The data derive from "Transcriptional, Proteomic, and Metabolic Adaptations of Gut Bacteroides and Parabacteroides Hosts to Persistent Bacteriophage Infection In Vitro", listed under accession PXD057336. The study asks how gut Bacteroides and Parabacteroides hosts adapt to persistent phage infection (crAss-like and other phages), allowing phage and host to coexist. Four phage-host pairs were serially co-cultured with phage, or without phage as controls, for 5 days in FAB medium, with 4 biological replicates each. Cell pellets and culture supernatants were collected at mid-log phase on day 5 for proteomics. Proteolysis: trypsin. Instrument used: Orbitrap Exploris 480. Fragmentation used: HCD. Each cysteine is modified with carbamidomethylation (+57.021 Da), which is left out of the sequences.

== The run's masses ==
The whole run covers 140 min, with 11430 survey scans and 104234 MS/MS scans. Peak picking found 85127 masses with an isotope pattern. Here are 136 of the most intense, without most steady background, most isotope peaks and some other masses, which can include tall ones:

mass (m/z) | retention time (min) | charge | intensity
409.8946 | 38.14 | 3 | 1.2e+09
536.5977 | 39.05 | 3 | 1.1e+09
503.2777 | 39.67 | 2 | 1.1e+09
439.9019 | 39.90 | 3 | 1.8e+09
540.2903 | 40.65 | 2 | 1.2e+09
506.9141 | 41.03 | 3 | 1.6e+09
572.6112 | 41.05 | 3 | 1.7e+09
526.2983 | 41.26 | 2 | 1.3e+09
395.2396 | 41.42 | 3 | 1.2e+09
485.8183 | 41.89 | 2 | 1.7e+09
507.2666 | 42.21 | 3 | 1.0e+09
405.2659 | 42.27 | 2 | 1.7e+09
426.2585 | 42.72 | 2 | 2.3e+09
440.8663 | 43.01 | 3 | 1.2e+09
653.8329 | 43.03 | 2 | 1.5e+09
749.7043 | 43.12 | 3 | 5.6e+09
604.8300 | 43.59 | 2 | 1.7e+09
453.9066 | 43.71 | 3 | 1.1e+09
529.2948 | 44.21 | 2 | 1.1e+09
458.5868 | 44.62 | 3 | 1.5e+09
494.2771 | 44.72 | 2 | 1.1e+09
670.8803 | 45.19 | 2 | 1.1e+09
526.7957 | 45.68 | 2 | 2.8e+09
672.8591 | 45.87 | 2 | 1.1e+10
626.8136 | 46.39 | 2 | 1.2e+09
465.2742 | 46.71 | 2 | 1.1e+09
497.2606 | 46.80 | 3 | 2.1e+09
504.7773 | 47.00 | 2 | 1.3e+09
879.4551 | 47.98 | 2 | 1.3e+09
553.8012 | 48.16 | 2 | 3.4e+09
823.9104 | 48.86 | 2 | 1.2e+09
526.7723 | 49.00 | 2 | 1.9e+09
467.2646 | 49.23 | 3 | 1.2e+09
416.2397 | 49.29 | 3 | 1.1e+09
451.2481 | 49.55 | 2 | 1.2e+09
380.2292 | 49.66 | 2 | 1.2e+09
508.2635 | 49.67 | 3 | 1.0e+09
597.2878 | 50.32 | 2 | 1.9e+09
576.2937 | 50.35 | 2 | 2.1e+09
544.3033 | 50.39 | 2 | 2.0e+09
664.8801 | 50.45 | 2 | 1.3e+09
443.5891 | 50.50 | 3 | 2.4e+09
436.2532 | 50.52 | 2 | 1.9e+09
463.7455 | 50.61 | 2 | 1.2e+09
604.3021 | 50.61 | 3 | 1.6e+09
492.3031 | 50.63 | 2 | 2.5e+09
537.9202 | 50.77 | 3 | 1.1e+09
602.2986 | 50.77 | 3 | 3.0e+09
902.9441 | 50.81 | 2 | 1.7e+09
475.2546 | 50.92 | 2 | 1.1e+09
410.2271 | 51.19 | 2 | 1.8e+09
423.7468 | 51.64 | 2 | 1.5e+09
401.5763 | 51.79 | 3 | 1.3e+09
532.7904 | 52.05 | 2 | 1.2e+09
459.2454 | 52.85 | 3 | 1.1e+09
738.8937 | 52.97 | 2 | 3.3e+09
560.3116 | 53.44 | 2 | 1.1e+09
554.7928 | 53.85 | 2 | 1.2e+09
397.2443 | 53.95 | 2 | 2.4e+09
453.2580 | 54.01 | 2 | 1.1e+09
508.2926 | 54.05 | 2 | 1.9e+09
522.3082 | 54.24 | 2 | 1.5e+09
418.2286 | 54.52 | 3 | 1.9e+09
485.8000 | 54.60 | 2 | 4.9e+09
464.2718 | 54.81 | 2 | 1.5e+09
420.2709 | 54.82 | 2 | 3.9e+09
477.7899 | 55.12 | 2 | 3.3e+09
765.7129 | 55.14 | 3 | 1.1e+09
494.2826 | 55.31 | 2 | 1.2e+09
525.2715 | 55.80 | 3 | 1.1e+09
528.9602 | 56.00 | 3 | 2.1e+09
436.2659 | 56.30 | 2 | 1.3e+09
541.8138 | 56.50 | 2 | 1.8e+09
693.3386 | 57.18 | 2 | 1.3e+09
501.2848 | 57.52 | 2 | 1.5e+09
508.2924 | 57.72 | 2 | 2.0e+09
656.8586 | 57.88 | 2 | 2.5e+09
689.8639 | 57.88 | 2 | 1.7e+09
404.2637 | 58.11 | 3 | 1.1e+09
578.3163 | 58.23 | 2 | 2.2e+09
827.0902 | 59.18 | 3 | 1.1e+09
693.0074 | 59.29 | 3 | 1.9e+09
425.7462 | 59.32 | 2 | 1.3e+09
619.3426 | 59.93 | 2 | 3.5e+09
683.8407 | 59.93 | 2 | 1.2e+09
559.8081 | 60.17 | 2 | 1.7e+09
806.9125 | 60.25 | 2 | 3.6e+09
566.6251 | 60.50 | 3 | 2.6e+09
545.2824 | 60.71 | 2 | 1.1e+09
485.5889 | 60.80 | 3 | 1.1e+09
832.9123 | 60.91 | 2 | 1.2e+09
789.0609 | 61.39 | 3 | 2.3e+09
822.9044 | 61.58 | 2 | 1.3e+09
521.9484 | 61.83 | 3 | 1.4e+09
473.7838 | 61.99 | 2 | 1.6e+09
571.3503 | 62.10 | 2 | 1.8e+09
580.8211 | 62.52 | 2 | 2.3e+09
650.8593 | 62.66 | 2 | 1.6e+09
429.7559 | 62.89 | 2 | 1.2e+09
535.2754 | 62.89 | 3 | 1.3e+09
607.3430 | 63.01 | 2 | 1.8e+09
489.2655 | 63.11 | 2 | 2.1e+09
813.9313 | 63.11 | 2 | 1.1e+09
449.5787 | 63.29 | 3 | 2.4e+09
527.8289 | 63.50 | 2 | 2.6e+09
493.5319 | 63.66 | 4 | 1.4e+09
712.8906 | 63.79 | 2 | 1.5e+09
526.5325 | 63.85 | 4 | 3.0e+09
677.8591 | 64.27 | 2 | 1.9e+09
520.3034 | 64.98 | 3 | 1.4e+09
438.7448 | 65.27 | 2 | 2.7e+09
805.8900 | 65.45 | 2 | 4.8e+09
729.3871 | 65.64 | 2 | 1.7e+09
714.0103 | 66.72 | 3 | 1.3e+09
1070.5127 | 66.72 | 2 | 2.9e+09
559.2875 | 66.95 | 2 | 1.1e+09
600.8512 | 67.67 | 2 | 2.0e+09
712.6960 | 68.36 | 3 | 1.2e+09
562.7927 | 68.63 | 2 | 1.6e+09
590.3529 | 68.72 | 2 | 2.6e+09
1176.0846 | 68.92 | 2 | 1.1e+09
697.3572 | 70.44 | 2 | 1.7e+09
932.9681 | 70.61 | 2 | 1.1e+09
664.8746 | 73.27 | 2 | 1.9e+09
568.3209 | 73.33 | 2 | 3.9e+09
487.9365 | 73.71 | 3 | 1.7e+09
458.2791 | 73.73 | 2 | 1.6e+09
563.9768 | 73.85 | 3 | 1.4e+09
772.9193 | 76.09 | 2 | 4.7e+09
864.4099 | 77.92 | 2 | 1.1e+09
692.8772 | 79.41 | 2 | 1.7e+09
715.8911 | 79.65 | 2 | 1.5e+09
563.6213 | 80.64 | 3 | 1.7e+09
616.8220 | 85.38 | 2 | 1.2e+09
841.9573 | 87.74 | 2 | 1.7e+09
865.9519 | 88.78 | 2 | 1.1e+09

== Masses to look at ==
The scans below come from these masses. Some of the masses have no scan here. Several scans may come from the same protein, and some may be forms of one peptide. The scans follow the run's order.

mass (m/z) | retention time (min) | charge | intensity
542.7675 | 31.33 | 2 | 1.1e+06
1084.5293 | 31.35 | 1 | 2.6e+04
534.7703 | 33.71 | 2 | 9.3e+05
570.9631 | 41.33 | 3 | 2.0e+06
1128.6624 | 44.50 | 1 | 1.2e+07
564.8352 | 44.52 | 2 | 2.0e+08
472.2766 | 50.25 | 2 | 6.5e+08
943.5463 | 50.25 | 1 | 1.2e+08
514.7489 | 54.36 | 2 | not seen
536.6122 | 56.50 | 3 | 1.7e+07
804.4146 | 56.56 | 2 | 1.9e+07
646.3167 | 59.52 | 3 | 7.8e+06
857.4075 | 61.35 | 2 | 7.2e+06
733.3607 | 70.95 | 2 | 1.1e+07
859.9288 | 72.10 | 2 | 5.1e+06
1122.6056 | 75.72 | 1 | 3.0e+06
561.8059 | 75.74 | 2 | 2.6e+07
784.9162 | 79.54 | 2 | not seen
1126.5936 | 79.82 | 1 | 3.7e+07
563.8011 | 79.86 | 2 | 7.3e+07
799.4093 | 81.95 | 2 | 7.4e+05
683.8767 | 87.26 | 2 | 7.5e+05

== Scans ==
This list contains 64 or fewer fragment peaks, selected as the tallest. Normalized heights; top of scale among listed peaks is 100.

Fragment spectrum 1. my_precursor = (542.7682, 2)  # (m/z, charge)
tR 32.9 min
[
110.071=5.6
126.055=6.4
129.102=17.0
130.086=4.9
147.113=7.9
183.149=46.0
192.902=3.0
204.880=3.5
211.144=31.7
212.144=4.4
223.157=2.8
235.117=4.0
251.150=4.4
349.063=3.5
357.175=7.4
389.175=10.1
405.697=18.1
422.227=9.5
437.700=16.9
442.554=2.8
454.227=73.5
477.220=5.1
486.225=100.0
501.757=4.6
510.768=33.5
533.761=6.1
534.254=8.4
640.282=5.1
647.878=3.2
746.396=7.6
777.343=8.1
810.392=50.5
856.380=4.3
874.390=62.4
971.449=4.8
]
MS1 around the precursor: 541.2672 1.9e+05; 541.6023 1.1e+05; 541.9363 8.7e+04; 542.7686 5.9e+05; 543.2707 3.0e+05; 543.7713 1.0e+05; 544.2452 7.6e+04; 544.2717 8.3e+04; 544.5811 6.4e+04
Peaks accounted for: 110.071: Imm-H | 129.102: y1-H2O | 130.086: y1-NH3 | 147.113: y1 | 183.149: a2 | 211.144: b2 | 235.117: PH internal | 357.175: y6-CH4SO 2+ | 389.175: y6 2+ | 437.700: y7 2+ | 454.227: y8-CH4SO 2+ | 486.225: y8 2+ | 510.768: p-CH4SO 2+ | 533.761: p-H2O 2+ | 534.254: p-NH3 2+ | 640.282: y5 | 777.343: y6 | 810.392: y7-CH4SO | 874.390: y7 | 971.449: y8
Best hit: LPPHQM(+15.99)AM(+15.99)K
Chance of being right: 0.99
Not ruled out: none in contention
Source protein: Protein BatD (EAJ06_12330, A0A415AG12, Bacteroides intestinalis)

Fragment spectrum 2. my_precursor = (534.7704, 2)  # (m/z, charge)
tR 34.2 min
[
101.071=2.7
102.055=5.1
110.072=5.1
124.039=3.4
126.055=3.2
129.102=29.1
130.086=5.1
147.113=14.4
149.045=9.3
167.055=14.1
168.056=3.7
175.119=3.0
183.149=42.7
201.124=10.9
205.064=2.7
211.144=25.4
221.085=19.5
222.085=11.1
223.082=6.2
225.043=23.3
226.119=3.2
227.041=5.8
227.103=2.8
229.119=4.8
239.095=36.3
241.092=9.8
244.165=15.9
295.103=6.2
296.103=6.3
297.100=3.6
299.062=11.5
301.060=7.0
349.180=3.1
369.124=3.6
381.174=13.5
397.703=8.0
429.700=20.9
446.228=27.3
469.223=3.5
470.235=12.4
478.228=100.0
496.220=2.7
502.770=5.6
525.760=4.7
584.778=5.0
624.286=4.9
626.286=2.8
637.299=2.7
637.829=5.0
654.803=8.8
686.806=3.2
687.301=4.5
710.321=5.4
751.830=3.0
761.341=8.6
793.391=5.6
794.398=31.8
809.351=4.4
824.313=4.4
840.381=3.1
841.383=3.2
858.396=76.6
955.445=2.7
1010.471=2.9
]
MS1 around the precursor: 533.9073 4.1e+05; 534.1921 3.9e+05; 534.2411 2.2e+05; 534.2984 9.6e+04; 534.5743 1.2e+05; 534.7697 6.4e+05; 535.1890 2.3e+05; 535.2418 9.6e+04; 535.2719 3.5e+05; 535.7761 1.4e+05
Compared with scan 1, the neutral mass is about 16.00 Da lighter. The peaks in common include scan 1's b2 and y1. Moved by the same mass, divided by the ion's charge: scan 1's y5 to 624.286, y6 to 761.341, y6 2+ to 381.174, y7 to 858.396, y7 2+ to 429.700.
Peaks accounted for: 101.071: Imm-Q | 110.072: Imm-H | 129.102: y1-H2O | 130.086: y1-NH3 | 147.113: y1 | 183.149: a2 | 211.144: b2 | 381.174: y6 2+ | 397.703: y7-CH4SO 2+ | 429.700: y7 2+ | 446.228: y8-CH4SO 2+ | 478.228: y8 2+ | 496.220: y4 | 502.770: p-CH4SO 2+ | 525.760: p-H2O 2+ | 624.286: y5 | 761.341: y6 | 794.398: y7-CH4SO | 858.396: y7 | 955.445: y8
Best hit: LPPHQM(+15.99)AMK
Chance of being right: 0.70
Not ruled out: LPPHQMAM(+15.99)K, 0.30
The fragments leave the site open.
Source protein: Protein BatD (EAJ06_12330, A0A415AG12, Bacteroides intestinalis)

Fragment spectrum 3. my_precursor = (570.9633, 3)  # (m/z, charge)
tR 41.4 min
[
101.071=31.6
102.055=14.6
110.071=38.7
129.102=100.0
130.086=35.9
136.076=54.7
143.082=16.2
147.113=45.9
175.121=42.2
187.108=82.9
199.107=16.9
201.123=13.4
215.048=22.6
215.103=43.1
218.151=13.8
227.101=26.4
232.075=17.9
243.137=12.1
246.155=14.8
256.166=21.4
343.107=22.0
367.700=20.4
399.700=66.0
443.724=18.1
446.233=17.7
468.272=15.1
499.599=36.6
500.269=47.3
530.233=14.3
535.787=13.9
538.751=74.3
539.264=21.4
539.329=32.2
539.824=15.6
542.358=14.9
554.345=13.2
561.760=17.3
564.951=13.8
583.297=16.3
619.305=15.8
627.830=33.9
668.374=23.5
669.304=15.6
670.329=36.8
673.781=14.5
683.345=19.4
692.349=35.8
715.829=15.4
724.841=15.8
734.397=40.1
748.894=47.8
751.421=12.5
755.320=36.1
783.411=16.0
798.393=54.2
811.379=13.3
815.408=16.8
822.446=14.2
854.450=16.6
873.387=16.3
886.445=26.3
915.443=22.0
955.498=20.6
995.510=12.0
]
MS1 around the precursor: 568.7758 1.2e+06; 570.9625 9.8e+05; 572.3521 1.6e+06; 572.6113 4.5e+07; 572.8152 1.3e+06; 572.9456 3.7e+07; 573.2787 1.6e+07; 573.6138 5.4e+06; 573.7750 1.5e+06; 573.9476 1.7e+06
Peaks accounted for: 102.055: Imm-E | 110.071: Imm-H | 175.121: y1 | 187.108: a2 | 215.103: b2 | 246.155: y2 | 446.233: y4 | 499.599: y14 3+ | 564.951: p-H2O 3+ | 583.297: y5 | 627.830: y12 2+ | 670.329: y6 | 683.345: y13-H2O 2+ | 692.349: y13 2+ | 724.841: b14-NH3 2+ | 748.894: y14 2+ | 783.411: y7 | 854.450: y8 | 955.498: y9
Best hit: DVLEGNKTAISHAEAR
Chance of being right: 0.99
Not ruled out: none in contention
Source protein: Peptidyl-prolyl cis-trans isomerase (DWZ32_02970, A0A3E4L2L3, Bacteroides intestinalis)

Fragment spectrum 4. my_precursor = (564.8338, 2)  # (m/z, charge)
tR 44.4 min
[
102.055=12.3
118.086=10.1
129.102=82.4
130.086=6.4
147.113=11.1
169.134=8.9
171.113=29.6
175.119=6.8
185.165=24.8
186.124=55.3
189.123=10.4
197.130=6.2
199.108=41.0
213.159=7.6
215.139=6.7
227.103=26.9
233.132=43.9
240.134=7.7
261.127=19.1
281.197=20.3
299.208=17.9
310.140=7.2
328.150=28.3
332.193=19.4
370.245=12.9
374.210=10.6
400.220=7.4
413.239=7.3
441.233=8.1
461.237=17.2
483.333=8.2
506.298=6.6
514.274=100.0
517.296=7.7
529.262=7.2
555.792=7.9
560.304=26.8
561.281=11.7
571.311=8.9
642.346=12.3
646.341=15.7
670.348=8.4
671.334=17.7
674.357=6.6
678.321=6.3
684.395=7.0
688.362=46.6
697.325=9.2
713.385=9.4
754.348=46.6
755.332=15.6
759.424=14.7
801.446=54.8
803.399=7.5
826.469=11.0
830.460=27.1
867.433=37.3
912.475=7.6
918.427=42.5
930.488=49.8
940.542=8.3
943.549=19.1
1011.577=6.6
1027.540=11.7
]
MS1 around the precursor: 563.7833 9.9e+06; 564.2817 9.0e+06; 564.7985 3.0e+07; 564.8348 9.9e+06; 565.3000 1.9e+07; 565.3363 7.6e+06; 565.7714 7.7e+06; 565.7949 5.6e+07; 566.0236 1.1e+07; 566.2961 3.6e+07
Peaks accounted for: 102.055: Imm-E | 118.086: y1 | 171.113: y2-H2O | 186.124: b2 | 189.123: y2 | 281.197: b3-H2O | 299.208: b3 | 370.245: b4 | 483.333: b5 | 506.298: b10 2+ | 517.296: y5 | 646.341: y6 | 759.424: y7 | 830.460: y8 | 940.542: b9 | 943.549: y9 | 1011.577: b10
Best hit: GKLAIEKEAAV
Chance of being right: 0.99
Not ruled out: none in contention
Source protein: Large ribosomal subunit protein bL32 (rpmF, Q8A138, Bacteroides thetaiotaomicron)
Probable co-eluting peptide: M(+15.99)IIGGGSAYSR [z=2] - 175.119: y1 | 261.127: b2 | 374.210: b3 | 697.325: y7 | 754.348: y8 | 867.433: y9

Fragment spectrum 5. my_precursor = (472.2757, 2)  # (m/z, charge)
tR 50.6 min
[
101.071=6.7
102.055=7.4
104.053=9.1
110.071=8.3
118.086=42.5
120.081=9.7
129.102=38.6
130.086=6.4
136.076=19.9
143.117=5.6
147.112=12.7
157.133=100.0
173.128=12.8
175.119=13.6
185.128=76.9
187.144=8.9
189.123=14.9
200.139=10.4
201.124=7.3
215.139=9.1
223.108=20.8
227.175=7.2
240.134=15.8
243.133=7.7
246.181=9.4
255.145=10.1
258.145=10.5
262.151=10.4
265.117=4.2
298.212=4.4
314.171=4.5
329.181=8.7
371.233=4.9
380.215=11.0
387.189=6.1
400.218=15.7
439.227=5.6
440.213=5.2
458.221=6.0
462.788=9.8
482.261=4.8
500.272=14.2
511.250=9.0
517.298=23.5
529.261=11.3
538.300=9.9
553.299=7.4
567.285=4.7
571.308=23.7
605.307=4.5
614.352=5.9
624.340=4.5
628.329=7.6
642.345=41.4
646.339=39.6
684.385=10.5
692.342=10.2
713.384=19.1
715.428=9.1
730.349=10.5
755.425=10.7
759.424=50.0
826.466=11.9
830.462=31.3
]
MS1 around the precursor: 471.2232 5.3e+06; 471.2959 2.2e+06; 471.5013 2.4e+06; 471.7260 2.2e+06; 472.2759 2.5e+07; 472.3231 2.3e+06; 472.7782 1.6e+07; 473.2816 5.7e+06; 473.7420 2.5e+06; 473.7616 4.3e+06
Compared with scan 4, this peptide measures about 185.12 Da lighter. The peaks in common include scan 4's y1, y2, y5, y6, y7 and y8. Shifted by that mass: that scan's b4 to 185.128 (b2 here), b5 to 298.212 (b3 here), b9 to 755.425 (b7 here), b10 to 826.466 (b8 here).
Peaks accounted for: 102.055: Imm-E | 118.086: y1 | 157.133: a2 | 185.128: b2 | 189.123: y2 | 215.139: IE-CO internal | 240.134: EK-H2O internal | 243.133: IE internal | 258.145: EK internal | 298.212: b3 | 314.171: AIE internal | 329.181: KEA internal | 380.215: y7 2+ | 387.189: EKE internal | 400.218: KEAA internal | 458.221: EKEA internal | 500.272: y5-NH3 | 517.298: y5 | 628.329: y6-H2O | 646.339: y6 | 684.385: b6 | 755.425: b7 | 759.424: y7 | 826.466: b8 | 830.462: y8
Best hit: LAIEKEAAV
Chance of being right: 0.99
Not ruled out: none in contention
Source protein: Large ribosomal subunit protein bL32 (rpmF, Q8A138, Bacteroides thetaiotaomicron)

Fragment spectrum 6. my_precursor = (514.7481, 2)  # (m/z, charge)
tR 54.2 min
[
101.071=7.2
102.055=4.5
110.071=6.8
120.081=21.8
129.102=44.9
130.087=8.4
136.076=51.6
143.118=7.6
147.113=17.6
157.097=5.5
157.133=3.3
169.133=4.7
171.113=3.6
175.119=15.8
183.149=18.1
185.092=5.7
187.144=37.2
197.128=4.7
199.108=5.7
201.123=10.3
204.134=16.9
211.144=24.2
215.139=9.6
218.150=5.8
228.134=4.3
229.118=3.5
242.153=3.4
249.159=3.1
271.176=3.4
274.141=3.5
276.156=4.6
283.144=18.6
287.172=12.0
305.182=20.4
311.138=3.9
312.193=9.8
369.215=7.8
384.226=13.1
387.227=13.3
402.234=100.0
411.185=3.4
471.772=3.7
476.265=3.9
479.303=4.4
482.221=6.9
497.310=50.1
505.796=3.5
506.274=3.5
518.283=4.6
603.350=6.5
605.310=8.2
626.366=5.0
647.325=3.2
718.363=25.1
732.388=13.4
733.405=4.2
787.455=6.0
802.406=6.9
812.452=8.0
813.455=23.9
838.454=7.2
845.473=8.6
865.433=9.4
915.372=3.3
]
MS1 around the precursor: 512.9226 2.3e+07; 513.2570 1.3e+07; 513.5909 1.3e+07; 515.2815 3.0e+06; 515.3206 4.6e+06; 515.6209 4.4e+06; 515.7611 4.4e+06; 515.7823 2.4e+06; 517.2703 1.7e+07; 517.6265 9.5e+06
Peaks accounted for: 102.055: Imm-E | 120.081: Imm-F | 129.102: y1-H2O | 130.087: y1-NH3 | 136.076: Imm-Y | 147.113: y1 | 276.156: y2 | 283.144: a2 | 311.138: b2 | 518.283: y4 | 647.325: y5 | 718.363: y6 | 865.433: y7
Best hit: YFAELEEK
Chance of being right: 0.99
Not ruled out: none in contention
Source protein: Peptidyl-prolyl cis-trans isomerase (DWZ32_02970, A0A3E4L2L3, Bacteroides intestinalis)

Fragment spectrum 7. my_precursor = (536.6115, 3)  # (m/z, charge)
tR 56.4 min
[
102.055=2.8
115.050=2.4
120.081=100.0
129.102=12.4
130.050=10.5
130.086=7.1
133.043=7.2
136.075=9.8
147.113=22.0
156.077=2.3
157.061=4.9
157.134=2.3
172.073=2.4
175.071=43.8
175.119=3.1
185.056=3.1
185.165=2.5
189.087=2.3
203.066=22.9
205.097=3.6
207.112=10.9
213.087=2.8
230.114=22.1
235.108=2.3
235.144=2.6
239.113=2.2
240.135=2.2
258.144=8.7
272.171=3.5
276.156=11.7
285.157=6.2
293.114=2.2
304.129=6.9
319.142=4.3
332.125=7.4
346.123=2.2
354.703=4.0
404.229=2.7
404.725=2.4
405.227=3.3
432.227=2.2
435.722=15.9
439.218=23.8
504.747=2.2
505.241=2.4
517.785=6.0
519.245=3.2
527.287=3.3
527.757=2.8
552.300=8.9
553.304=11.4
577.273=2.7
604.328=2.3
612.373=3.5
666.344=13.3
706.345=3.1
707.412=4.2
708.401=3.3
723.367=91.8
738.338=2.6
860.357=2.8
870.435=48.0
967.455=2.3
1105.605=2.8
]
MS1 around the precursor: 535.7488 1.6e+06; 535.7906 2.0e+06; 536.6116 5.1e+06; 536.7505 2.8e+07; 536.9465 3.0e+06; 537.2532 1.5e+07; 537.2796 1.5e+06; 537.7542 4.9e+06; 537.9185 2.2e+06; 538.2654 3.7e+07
Peaks accounted for: 115.050: y1-H2O | 133.043: Imm-C(cam) | 213.087: y2-NH3 | 230.114: y2 | 239.113: b2 | 517.785: b10 2+ | 553.304: b11 2+ | 706.345: b7-NH3 | 1105.605: b11
Best hit: THDKAVAPTLAICPN
Chance of being right: 0.65
Not ruled out: something unlisted, 0.35
Source protein: Large ribosomal subunit protein bL32 (rpmF, Q8A138, Bacteroides thetaiotaomicron), if the peptide is right

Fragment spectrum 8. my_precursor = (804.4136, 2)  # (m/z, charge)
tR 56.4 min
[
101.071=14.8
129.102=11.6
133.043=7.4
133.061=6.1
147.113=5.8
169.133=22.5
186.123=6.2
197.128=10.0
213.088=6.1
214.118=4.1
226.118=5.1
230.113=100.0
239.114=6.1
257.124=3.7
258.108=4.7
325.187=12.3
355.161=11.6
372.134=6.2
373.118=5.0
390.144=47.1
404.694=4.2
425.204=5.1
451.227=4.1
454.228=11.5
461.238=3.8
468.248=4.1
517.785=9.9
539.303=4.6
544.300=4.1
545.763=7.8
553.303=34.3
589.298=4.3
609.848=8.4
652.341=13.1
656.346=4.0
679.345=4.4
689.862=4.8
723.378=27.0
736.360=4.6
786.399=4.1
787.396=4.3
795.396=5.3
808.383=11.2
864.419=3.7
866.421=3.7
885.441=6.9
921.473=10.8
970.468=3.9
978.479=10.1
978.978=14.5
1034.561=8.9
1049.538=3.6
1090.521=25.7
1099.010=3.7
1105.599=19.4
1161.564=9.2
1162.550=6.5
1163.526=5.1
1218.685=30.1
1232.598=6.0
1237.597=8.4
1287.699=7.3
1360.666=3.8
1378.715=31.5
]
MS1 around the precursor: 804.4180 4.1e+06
Peaks accounted for: 133.043: Imm-C(cam) | 133.061: y1 | 213.088: y2-NH3 | 230.113: y2 | 239.114: b2 | 372.134: y3-H2O | 373.118: y3-NH3 | 390.144: y3 | 517.785: b10 2+ | 544.300: b11-H2O 2+ | 553.303: b11 2+ | 609.848: b12 2+ | 652.341: b6 | 656.346: PTLAIC internal | 689.862: b13 2+ | 723.378: b7 | 885.441: y8 | 921.473: b9 | 1034.561: b10 | 1105.599: b11 | 1218.685: b12 | 1378.715: b13
Best hit: THDKAVAPTLAICPN
Chance of being right: 0.99
Not ruled out: none in contention
Source protein: Large ribosomal subunit protein bL32 (rpmF, Q8A138, Bacteroides thetaiotaomicron)

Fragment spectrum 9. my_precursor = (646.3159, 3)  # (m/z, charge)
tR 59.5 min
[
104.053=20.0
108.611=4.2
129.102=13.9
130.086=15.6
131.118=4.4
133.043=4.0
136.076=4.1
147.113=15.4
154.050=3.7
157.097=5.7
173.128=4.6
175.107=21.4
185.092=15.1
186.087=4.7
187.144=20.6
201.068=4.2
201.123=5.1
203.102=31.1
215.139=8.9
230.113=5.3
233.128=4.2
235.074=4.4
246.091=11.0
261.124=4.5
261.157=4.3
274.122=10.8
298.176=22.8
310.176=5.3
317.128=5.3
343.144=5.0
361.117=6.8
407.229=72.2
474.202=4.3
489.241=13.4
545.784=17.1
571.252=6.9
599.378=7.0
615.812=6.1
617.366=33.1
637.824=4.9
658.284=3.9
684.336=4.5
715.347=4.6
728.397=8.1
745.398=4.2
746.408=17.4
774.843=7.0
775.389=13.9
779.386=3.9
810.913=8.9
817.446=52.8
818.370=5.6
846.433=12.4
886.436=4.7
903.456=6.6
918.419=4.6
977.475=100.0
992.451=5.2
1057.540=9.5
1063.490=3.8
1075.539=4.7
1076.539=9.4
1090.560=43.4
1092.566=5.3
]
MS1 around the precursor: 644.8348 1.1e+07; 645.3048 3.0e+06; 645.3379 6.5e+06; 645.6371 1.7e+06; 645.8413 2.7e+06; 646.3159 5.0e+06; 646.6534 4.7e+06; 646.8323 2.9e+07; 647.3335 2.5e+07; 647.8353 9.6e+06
Peaks accounted for: 104.053: Imm-M | 129.102: y1-H2O | 130.086: y1-NH3 | 147.113: y1 | 246.091: b2 | 261.157: y2 | 317.128: b3 | 571.252: b6-NH3 | 775.389: y13 2+ | 779.386: y6 | 810.913: y14 2+ | 846.433: y15 2+ | 903.456: y16 2+ | 1075.539: y9-NH3 | 1092.566: y9
Best hit: MNAASIEQGKQFLEENK
Chance of being right: 0.90
Not ruled out: none in contention
Source protein: Peptidyl-prolyl cis-trans isomerase (DWZ32_02970, A0A3E4L2L3, Bacteroides intestinalis)
Probable co-eluting peptide: TTICAEPIPYK [z=2] - 203.102: b2 | 310.176: y2 | 407.229: y3 | 617.366: y5 | 746.408: y6 | 817.446: y7 | 886.436: b8 | 977.475: y8 | 1090.560: y9

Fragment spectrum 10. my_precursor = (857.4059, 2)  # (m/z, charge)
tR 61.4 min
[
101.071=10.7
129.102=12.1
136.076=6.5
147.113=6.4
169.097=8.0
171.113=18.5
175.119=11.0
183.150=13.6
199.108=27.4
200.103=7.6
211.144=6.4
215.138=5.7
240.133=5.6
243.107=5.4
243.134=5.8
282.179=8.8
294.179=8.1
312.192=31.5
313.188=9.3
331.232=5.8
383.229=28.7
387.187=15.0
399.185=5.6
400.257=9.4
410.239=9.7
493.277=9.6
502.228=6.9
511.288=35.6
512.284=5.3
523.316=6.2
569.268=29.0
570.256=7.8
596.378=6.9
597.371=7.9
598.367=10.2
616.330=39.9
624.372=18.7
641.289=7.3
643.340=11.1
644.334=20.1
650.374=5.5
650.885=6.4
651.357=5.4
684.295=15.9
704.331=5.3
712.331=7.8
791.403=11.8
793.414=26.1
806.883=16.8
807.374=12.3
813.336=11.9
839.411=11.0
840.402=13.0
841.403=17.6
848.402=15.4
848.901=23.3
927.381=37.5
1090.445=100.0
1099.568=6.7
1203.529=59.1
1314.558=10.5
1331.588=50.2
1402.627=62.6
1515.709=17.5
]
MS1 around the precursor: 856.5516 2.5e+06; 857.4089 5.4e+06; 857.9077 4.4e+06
Peaks accounted for: 101.071: Imm-Q | 136.076: Imm-Y | 171.113: a2 | 175.119: y1 | 183.150: PI-CO internal | 199.108: b2 | 200.103: AQ internal | 211.144: PI internal | 282.179: PIA internal | 294.179: b3-H2O | 312.192: b3 | 313.188: IAQ internal | 383.229: b4 | 410.239: PIAQ internal | 493.277: b5-H2O | 511.288: b5 | 569.268: y5 | 596.378: a6 | 624.372: b6 | 684.295: y6 | 806.883: y14 2+ | 813.336: y7 | 848.402: p-H2O 2+ | 848.901: p-NH3 2+ | 927.381: y8 | 1090.445: y9 | 1203.529: y10 | 1314.558: y11-NH3 | 1331.588: y11 | 1402.627: y12 | 1515.709: y13
Best hit: TPIAQIYNEDGSYSR
Chance of being right: 0.99
Not ruled out: none in contention
Source protein: TonB dependent receptor (BILFYP9_01649, A0A6N2TM74, Bacteroides intestinalis)

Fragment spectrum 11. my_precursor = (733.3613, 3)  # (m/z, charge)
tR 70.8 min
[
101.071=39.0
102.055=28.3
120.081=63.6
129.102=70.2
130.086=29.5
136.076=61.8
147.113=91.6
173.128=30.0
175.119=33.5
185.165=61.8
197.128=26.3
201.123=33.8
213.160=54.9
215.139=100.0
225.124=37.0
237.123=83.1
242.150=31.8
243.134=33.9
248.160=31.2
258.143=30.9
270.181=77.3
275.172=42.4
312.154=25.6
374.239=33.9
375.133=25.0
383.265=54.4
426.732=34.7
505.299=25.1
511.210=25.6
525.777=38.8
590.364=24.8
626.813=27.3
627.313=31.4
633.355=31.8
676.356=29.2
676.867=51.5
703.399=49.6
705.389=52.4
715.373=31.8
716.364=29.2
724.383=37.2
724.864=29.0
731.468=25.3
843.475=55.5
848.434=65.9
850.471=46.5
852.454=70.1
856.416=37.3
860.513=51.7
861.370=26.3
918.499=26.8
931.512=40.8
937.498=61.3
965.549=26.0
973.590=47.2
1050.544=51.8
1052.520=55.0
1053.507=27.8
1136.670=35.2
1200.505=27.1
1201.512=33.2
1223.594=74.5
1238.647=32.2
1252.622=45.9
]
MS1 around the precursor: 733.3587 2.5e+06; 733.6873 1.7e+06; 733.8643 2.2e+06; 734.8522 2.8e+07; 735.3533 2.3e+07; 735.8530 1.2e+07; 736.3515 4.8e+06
Peaks accounted for: 102.055: Imm-E | 120.081: Imm-F | 136.076: Imm-Y | 175.119: y1 | 426.732: y7 2+ | 590.364: y5 | 705.389: y6 | 852.454: y7 | 861.370: b7 | 965.549: y8 | 1238.647: y11
Best hit: CHYEGTLVDGTLFDSSIKR
Chance of being right: 0.90
Not ruled out: none in contention
Source protein: Peptidyl-prolyl cis-trans isomerase (DWZ32_02970, A0A3E4L2L3, Bacteroides intestinalis)
Probable co-eluting peptide: ELGNDSFDTLVQK [z=2] - 147.113: y1 | 243.134: b2 | 275.172: y2 | 374.239: y3 | 703.399: y6 | 850.471: y7 | 937.498: y8 | 1223.594: y11

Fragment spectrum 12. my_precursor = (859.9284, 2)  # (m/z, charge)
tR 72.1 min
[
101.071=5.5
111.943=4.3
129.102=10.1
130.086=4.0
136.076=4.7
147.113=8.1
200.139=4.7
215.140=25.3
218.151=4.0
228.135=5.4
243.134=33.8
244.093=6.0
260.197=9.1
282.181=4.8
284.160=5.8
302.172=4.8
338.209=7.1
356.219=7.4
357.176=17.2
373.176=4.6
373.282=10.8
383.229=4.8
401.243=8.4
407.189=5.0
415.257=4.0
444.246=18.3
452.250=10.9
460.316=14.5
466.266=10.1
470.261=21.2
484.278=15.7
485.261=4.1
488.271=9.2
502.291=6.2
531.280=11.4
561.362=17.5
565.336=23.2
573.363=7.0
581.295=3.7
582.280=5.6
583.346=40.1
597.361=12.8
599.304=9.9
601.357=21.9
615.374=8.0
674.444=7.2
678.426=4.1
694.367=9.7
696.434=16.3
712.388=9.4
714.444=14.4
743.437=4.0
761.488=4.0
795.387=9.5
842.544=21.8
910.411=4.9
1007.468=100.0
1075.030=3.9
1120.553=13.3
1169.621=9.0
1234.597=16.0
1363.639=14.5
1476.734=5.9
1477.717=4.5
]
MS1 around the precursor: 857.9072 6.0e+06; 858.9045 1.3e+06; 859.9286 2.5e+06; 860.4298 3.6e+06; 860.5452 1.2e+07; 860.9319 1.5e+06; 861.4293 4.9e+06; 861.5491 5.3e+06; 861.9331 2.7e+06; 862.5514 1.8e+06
Peaks accounted for: 129.102: y1-H2O | 130.086: y1-NH3 | 136.076: Imm-Y | 147.113: y1 | 200.139: y2-H2O | 215.140: a2 | 218.151: y2 | 228.135: NL internal | 243.134: b2 | 244.093: EN internal | 338.209: b3-H2O | 356.219: b3 | 357.176: IEN internal | 444.246: y4 | 470.261: IIEN internal | 485.261: b4 | 531.280: y5 | 581.295: b5-H2O | 582.280: b5-NH3 | 599.304: b5 | 712.388: b6 | 795.387: y7 | 910.411: y8 | 1007.468: y9 | 1120.553: y10 | 1234.597: y11 | 1363.639: y12 | 1476.734: y13
Best hit: EIIENLPDTYSPEAK
Chance of being right: 0.99
Not ruled out: none in contention
Source protein: Tetratricopeptide repeat protein (EAJ06_16205, A0A4Q5HAR6, Bacteroides intestinalis)

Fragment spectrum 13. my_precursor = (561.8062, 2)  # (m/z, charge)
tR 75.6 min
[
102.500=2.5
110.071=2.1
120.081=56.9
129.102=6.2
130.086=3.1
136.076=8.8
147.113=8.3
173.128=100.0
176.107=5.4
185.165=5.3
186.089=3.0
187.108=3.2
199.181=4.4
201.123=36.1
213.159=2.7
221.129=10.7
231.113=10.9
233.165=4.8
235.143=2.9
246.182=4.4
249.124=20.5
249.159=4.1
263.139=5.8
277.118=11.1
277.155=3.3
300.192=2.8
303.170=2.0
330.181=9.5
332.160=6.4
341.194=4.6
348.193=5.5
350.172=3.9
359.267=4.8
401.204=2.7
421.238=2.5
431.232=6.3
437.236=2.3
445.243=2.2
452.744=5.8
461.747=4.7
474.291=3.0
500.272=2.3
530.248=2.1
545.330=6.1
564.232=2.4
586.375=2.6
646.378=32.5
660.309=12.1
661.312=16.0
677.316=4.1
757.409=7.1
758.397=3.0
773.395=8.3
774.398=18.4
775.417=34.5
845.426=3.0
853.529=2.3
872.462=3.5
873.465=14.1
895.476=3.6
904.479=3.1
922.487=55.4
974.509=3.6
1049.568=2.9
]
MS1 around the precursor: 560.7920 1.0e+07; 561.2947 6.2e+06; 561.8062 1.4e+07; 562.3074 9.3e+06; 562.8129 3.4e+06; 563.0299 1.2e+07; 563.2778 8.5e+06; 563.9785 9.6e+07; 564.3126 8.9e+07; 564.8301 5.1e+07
Peaks accounted for: 120.081: Imm-F | 129.102: y1-H2O | 130.086: y1-NH3 | 147.113: y1 | 173.128: a2 | 185.165: LV-CO internal | 201.123: b2 | 213.159: LV internal | 246.182: y2 | 249.124: FE-CO internal | 277.118: FE internal | 330.181: b3-H2O | 348.193: b3 | 359.267: y3 | 401.204: TADL internal | 452.744: y8-H2O 2+ | 461.747: y8 2+ | 474.291: y4 | 545.330: y5 | 646.378: y6 | 757.409: y7-H2O | 758.397: y7-NH3 | 775.417: y7 | 904.479: y8-H2O | 922.487: y8
Best hit: SLFETADLVK
Chance of being right: 0.99
Not ruled out: none in contention
Source protein: Protein BatD (EAJ06_12330, A0A415AG12, Bacteroides intestinalis)

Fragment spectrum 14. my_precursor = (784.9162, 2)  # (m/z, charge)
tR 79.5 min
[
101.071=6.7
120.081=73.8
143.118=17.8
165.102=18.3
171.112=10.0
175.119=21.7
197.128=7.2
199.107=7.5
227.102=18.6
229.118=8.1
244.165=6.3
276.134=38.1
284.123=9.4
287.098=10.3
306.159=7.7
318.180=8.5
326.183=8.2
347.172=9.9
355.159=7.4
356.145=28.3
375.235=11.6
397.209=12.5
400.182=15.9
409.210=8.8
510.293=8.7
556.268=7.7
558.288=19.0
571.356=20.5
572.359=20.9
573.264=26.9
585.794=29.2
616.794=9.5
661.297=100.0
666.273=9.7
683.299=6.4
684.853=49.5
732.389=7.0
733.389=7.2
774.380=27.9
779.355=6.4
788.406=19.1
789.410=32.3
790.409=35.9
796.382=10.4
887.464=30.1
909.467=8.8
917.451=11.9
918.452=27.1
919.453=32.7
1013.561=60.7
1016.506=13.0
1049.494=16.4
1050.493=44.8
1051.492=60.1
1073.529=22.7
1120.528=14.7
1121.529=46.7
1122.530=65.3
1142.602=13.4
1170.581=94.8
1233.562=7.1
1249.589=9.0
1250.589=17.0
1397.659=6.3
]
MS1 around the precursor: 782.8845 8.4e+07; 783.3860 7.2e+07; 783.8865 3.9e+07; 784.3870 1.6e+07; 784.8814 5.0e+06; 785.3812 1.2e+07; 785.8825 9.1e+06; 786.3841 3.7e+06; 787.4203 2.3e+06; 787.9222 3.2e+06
Peaks accounted for: 175.119: y1 | 409.210: b4-H2O | 684.853: y12 2+ | 1013.561: y9 | 1142.602: y10
Best hit: LSPEEPESLLIEGR
Chance of being right: 0.90
Not ruled out: none in contention
Source protein: Tetratricopeptide repeat protein (EAJ06_16205, A0A4Q5HAR6, Bacteroides intestinalis)
Probable co-eluting peptide: LDGNPGELIPEEMR [z=2] - 229.118: b2 | 306.159: y2 | 400.182: b4 | 661.297: y5 | 683.299: b7 | 774.380: y6 | 796.382: b8 | 887.464: y7 | 909.467: b9 | 1016.506: y8 | 1073.529: y9 | 1170.581: y10

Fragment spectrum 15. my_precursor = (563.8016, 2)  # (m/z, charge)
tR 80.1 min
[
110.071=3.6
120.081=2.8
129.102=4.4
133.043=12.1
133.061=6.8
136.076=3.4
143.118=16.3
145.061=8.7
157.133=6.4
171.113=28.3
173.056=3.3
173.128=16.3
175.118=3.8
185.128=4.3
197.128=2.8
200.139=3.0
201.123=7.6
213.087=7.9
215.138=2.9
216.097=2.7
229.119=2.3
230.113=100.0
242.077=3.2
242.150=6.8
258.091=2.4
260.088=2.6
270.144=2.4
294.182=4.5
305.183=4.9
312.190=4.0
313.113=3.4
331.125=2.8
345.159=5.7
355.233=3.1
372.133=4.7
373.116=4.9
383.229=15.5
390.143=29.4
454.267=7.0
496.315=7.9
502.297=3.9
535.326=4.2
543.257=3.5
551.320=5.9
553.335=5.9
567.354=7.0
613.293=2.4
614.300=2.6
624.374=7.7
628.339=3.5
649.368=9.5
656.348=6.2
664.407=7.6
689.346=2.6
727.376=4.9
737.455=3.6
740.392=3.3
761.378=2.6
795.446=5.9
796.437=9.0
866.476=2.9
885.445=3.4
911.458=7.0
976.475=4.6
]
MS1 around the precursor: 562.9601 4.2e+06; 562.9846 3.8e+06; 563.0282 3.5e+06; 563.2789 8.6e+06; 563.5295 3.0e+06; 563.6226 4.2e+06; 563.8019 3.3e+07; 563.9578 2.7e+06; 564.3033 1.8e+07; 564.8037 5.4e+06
Against scan 8, the neutral mass is about 481.22 Da lighter. Recurring here: that scan's y1, y2, y3 and y8. Shifted by that mass: scan 8's b6 to 171.113 (b2 here), b7 to 242.150 (b3 here), b10 to 553.335 (b6 here), b11 to 624.374 (b7 here), b12 to 737.455 (b8 here).
Peaks accounted for: 133.043: Imm-C(cam) | 133.061: y1 | 143.118: a2 | 157.133: LA-CO internal | 171.113: b2 | 185.128: LA internal | 197.128: TL-H2O internal | 213.087: y2-NH3 | 215.138: TL internal | 230.113: y2 | 242.150: b3 | 258.091: CP internal | 270.144: APT internal | 294.182: PTL-H2O internal | 312.190: PTL internal | 345.159: AIC internal | 372.133: y3-H2O | 373.116: y3-NH3 | 383.229: APTL internal | 390.143: y3 | 496.315: PTLAI internal | 535.326: b6-H2O | 553.335: b6 | 624.374: b7 | 656.348: PTLAIC internal | 737.455: b8 | 885.445: y8
Best hit: AVAPTLAICPN
Chance of being right: 0.99
Not ruled out: none in contention
Source protein: Large ribosomal subunit protein bL32 (rpmF, Q8A138, Bacteroides thetaiotaomicron)

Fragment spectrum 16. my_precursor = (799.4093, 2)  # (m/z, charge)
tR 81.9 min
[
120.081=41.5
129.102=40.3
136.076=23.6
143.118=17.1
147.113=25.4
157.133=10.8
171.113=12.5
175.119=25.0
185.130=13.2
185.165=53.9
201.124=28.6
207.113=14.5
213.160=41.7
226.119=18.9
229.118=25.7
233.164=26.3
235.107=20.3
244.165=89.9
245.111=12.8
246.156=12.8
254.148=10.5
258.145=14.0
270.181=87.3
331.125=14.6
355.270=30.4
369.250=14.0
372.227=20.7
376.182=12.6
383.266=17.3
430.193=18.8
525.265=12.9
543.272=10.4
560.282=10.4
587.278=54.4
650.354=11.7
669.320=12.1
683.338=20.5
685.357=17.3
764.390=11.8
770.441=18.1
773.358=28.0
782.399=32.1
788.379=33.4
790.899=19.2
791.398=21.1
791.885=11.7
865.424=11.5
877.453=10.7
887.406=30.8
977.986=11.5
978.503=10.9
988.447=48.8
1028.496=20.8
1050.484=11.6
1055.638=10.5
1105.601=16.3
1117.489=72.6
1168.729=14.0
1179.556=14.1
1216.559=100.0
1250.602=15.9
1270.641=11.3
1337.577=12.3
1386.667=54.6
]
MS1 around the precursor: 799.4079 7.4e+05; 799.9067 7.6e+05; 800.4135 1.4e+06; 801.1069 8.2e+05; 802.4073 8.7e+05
Peaks accounted for: 120.081: Imm-F | 129.102: y1-H2O | 136.076: Imm-Y | 147.113: y1 | 201.124: a2 | 229.118: b2 | 258.145: y2-H2O | 685.357: y11 2+ | 790.899: p-NH3 2+ | 791.398: p-NH3 2+ iso1 | 865.424: y7 | 1028.496: y8 | 1270.641: y10
Best hit: DIVNKYFAELEEK
Chance of being right: 0.90
Not ruled out: none in contention
Source protein: Peptidyl-prolyl cis-trans isomerase (DWZ32_02970, A0A3E4L2L3, Bacteroides intestinalis)

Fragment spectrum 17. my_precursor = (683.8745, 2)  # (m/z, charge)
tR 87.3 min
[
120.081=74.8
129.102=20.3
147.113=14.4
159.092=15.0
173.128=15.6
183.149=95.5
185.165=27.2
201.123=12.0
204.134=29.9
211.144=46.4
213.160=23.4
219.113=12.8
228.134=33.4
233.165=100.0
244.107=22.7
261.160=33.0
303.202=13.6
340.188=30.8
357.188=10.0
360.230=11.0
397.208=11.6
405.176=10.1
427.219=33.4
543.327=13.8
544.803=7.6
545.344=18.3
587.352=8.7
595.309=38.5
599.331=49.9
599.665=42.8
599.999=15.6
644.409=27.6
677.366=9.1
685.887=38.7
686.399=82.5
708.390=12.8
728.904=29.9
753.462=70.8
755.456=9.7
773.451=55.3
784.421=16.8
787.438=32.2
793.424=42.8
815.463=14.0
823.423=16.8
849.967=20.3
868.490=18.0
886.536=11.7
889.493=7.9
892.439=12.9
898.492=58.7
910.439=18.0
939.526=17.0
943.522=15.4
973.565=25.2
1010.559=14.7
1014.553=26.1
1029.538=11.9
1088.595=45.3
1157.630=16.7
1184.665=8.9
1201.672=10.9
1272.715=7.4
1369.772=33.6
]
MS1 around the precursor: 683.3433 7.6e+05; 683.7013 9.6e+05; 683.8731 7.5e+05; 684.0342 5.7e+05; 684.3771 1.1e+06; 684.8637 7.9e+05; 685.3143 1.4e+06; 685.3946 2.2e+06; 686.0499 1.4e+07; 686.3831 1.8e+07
Peaks accounted for: none
Best hit: no peptide assigned

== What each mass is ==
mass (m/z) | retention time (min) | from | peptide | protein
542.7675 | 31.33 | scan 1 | LPPHQM(+15.99)AM(+15.99)K | Protein BatD (A0A415AG12)
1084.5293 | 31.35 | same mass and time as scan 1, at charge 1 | LPPHQM(+15.99)AM(+15.99)K | Protein BatD (A0A415AG12)
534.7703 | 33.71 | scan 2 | LPPHQM(+15.99)AMK (site uncertain) | Protein BatD (A0A415AG12)
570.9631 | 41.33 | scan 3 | DVLEGNKTAISHAEAR | Peptidyl-prolyl cis-trans isomerase (A0A3E4L2L3)
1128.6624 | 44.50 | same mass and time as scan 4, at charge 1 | GKLAIEKEAAV | rpmF
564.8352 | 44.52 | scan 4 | GKLAIEKEAAV | rpmF
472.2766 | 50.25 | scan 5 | LAIEKEAAV | rpmF
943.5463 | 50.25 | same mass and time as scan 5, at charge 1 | LAIEKEAAV | rpmF
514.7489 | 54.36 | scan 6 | YFAELEEK | Peptidyl-prolyl cis-trans isomerase (A0A3E4L2L3)
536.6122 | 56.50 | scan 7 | THDKAVAPTLAICPN (uncertain) | rpmF, if the peptide is right
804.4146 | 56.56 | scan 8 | THDKAVAPTLAICPN | rpmF
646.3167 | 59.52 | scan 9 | MNAASIEQGKQFLEENK | Peptidyl-prolyl cis-trans isomerase (A0A3E4L2L3)
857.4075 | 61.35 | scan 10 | TPIAQIYNEDGSYSR | TonB dependent receptor (A0A6N2TM74)
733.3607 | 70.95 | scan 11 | CHYEGTLVDGTLFDSSIKR | Peptidyl-prolyl cis-trans isomerase (A0A3E4L2L3)
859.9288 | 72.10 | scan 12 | EIIENLPDTYSPEAK | Tetratricopeptide repeat protein (A0A4Q5HAR6)
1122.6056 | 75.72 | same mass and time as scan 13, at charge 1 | SLFETADLVK | Protein BatD (A0A415AG12)
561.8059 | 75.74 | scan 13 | SLFETADLVK | Protein BatD (A0A415AG12)
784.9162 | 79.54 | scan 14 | LSPEEPESLLIEGR | Tetratricopeptide repeat protein (A0A4Q5HAR6)
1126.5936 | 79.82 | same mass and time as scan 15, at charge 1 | AVAPTLAICPN | rpmF
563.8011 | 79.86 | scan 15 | AVAPTLAICPN | rpmF
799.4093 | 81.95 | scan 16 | DIVNKYFAELEEK | Peptidyl-prolyl cis-trans isomerase (A0A3E4L2L3)
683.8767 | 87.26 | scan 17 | unknown | -

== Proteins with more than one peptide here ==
- Scans 1, 2 and 13: 2 peptides of Protein BatD (EAJ06_12330, A0A415AG12, Bacteroides intestinalis). These scans cover residues 196-204 and 269-278 of its 359 residues.
- Scans 3, 6, 9, 11 and 16: 5 peptides of Peptidyl-prolyl cis-trans isomerase (DWZ32_02970, A0A3E4L2L3, Bacteroides intestinalis). These scans cover residues 35-80 and 114-132 of its 198 residues.
- Scans 4, 5, 8 and 15: 4 peptides of Large ribosomal subunit protein bL32 (rpmF, Q8A138, Bacteroides thetaiotaomicron). These scans cover residues 18-32 and 51-61 of its 61 residues. Scan 7 may belong here too.
- Scans 12 and 14: 2 peptides of Tetratricopeptide repeat protein (EAJ06_16205, A0A4Q5HAR6, Bacteroides intestinalis). These scans cover residues 90-104 and 340-353 of its 474 residues.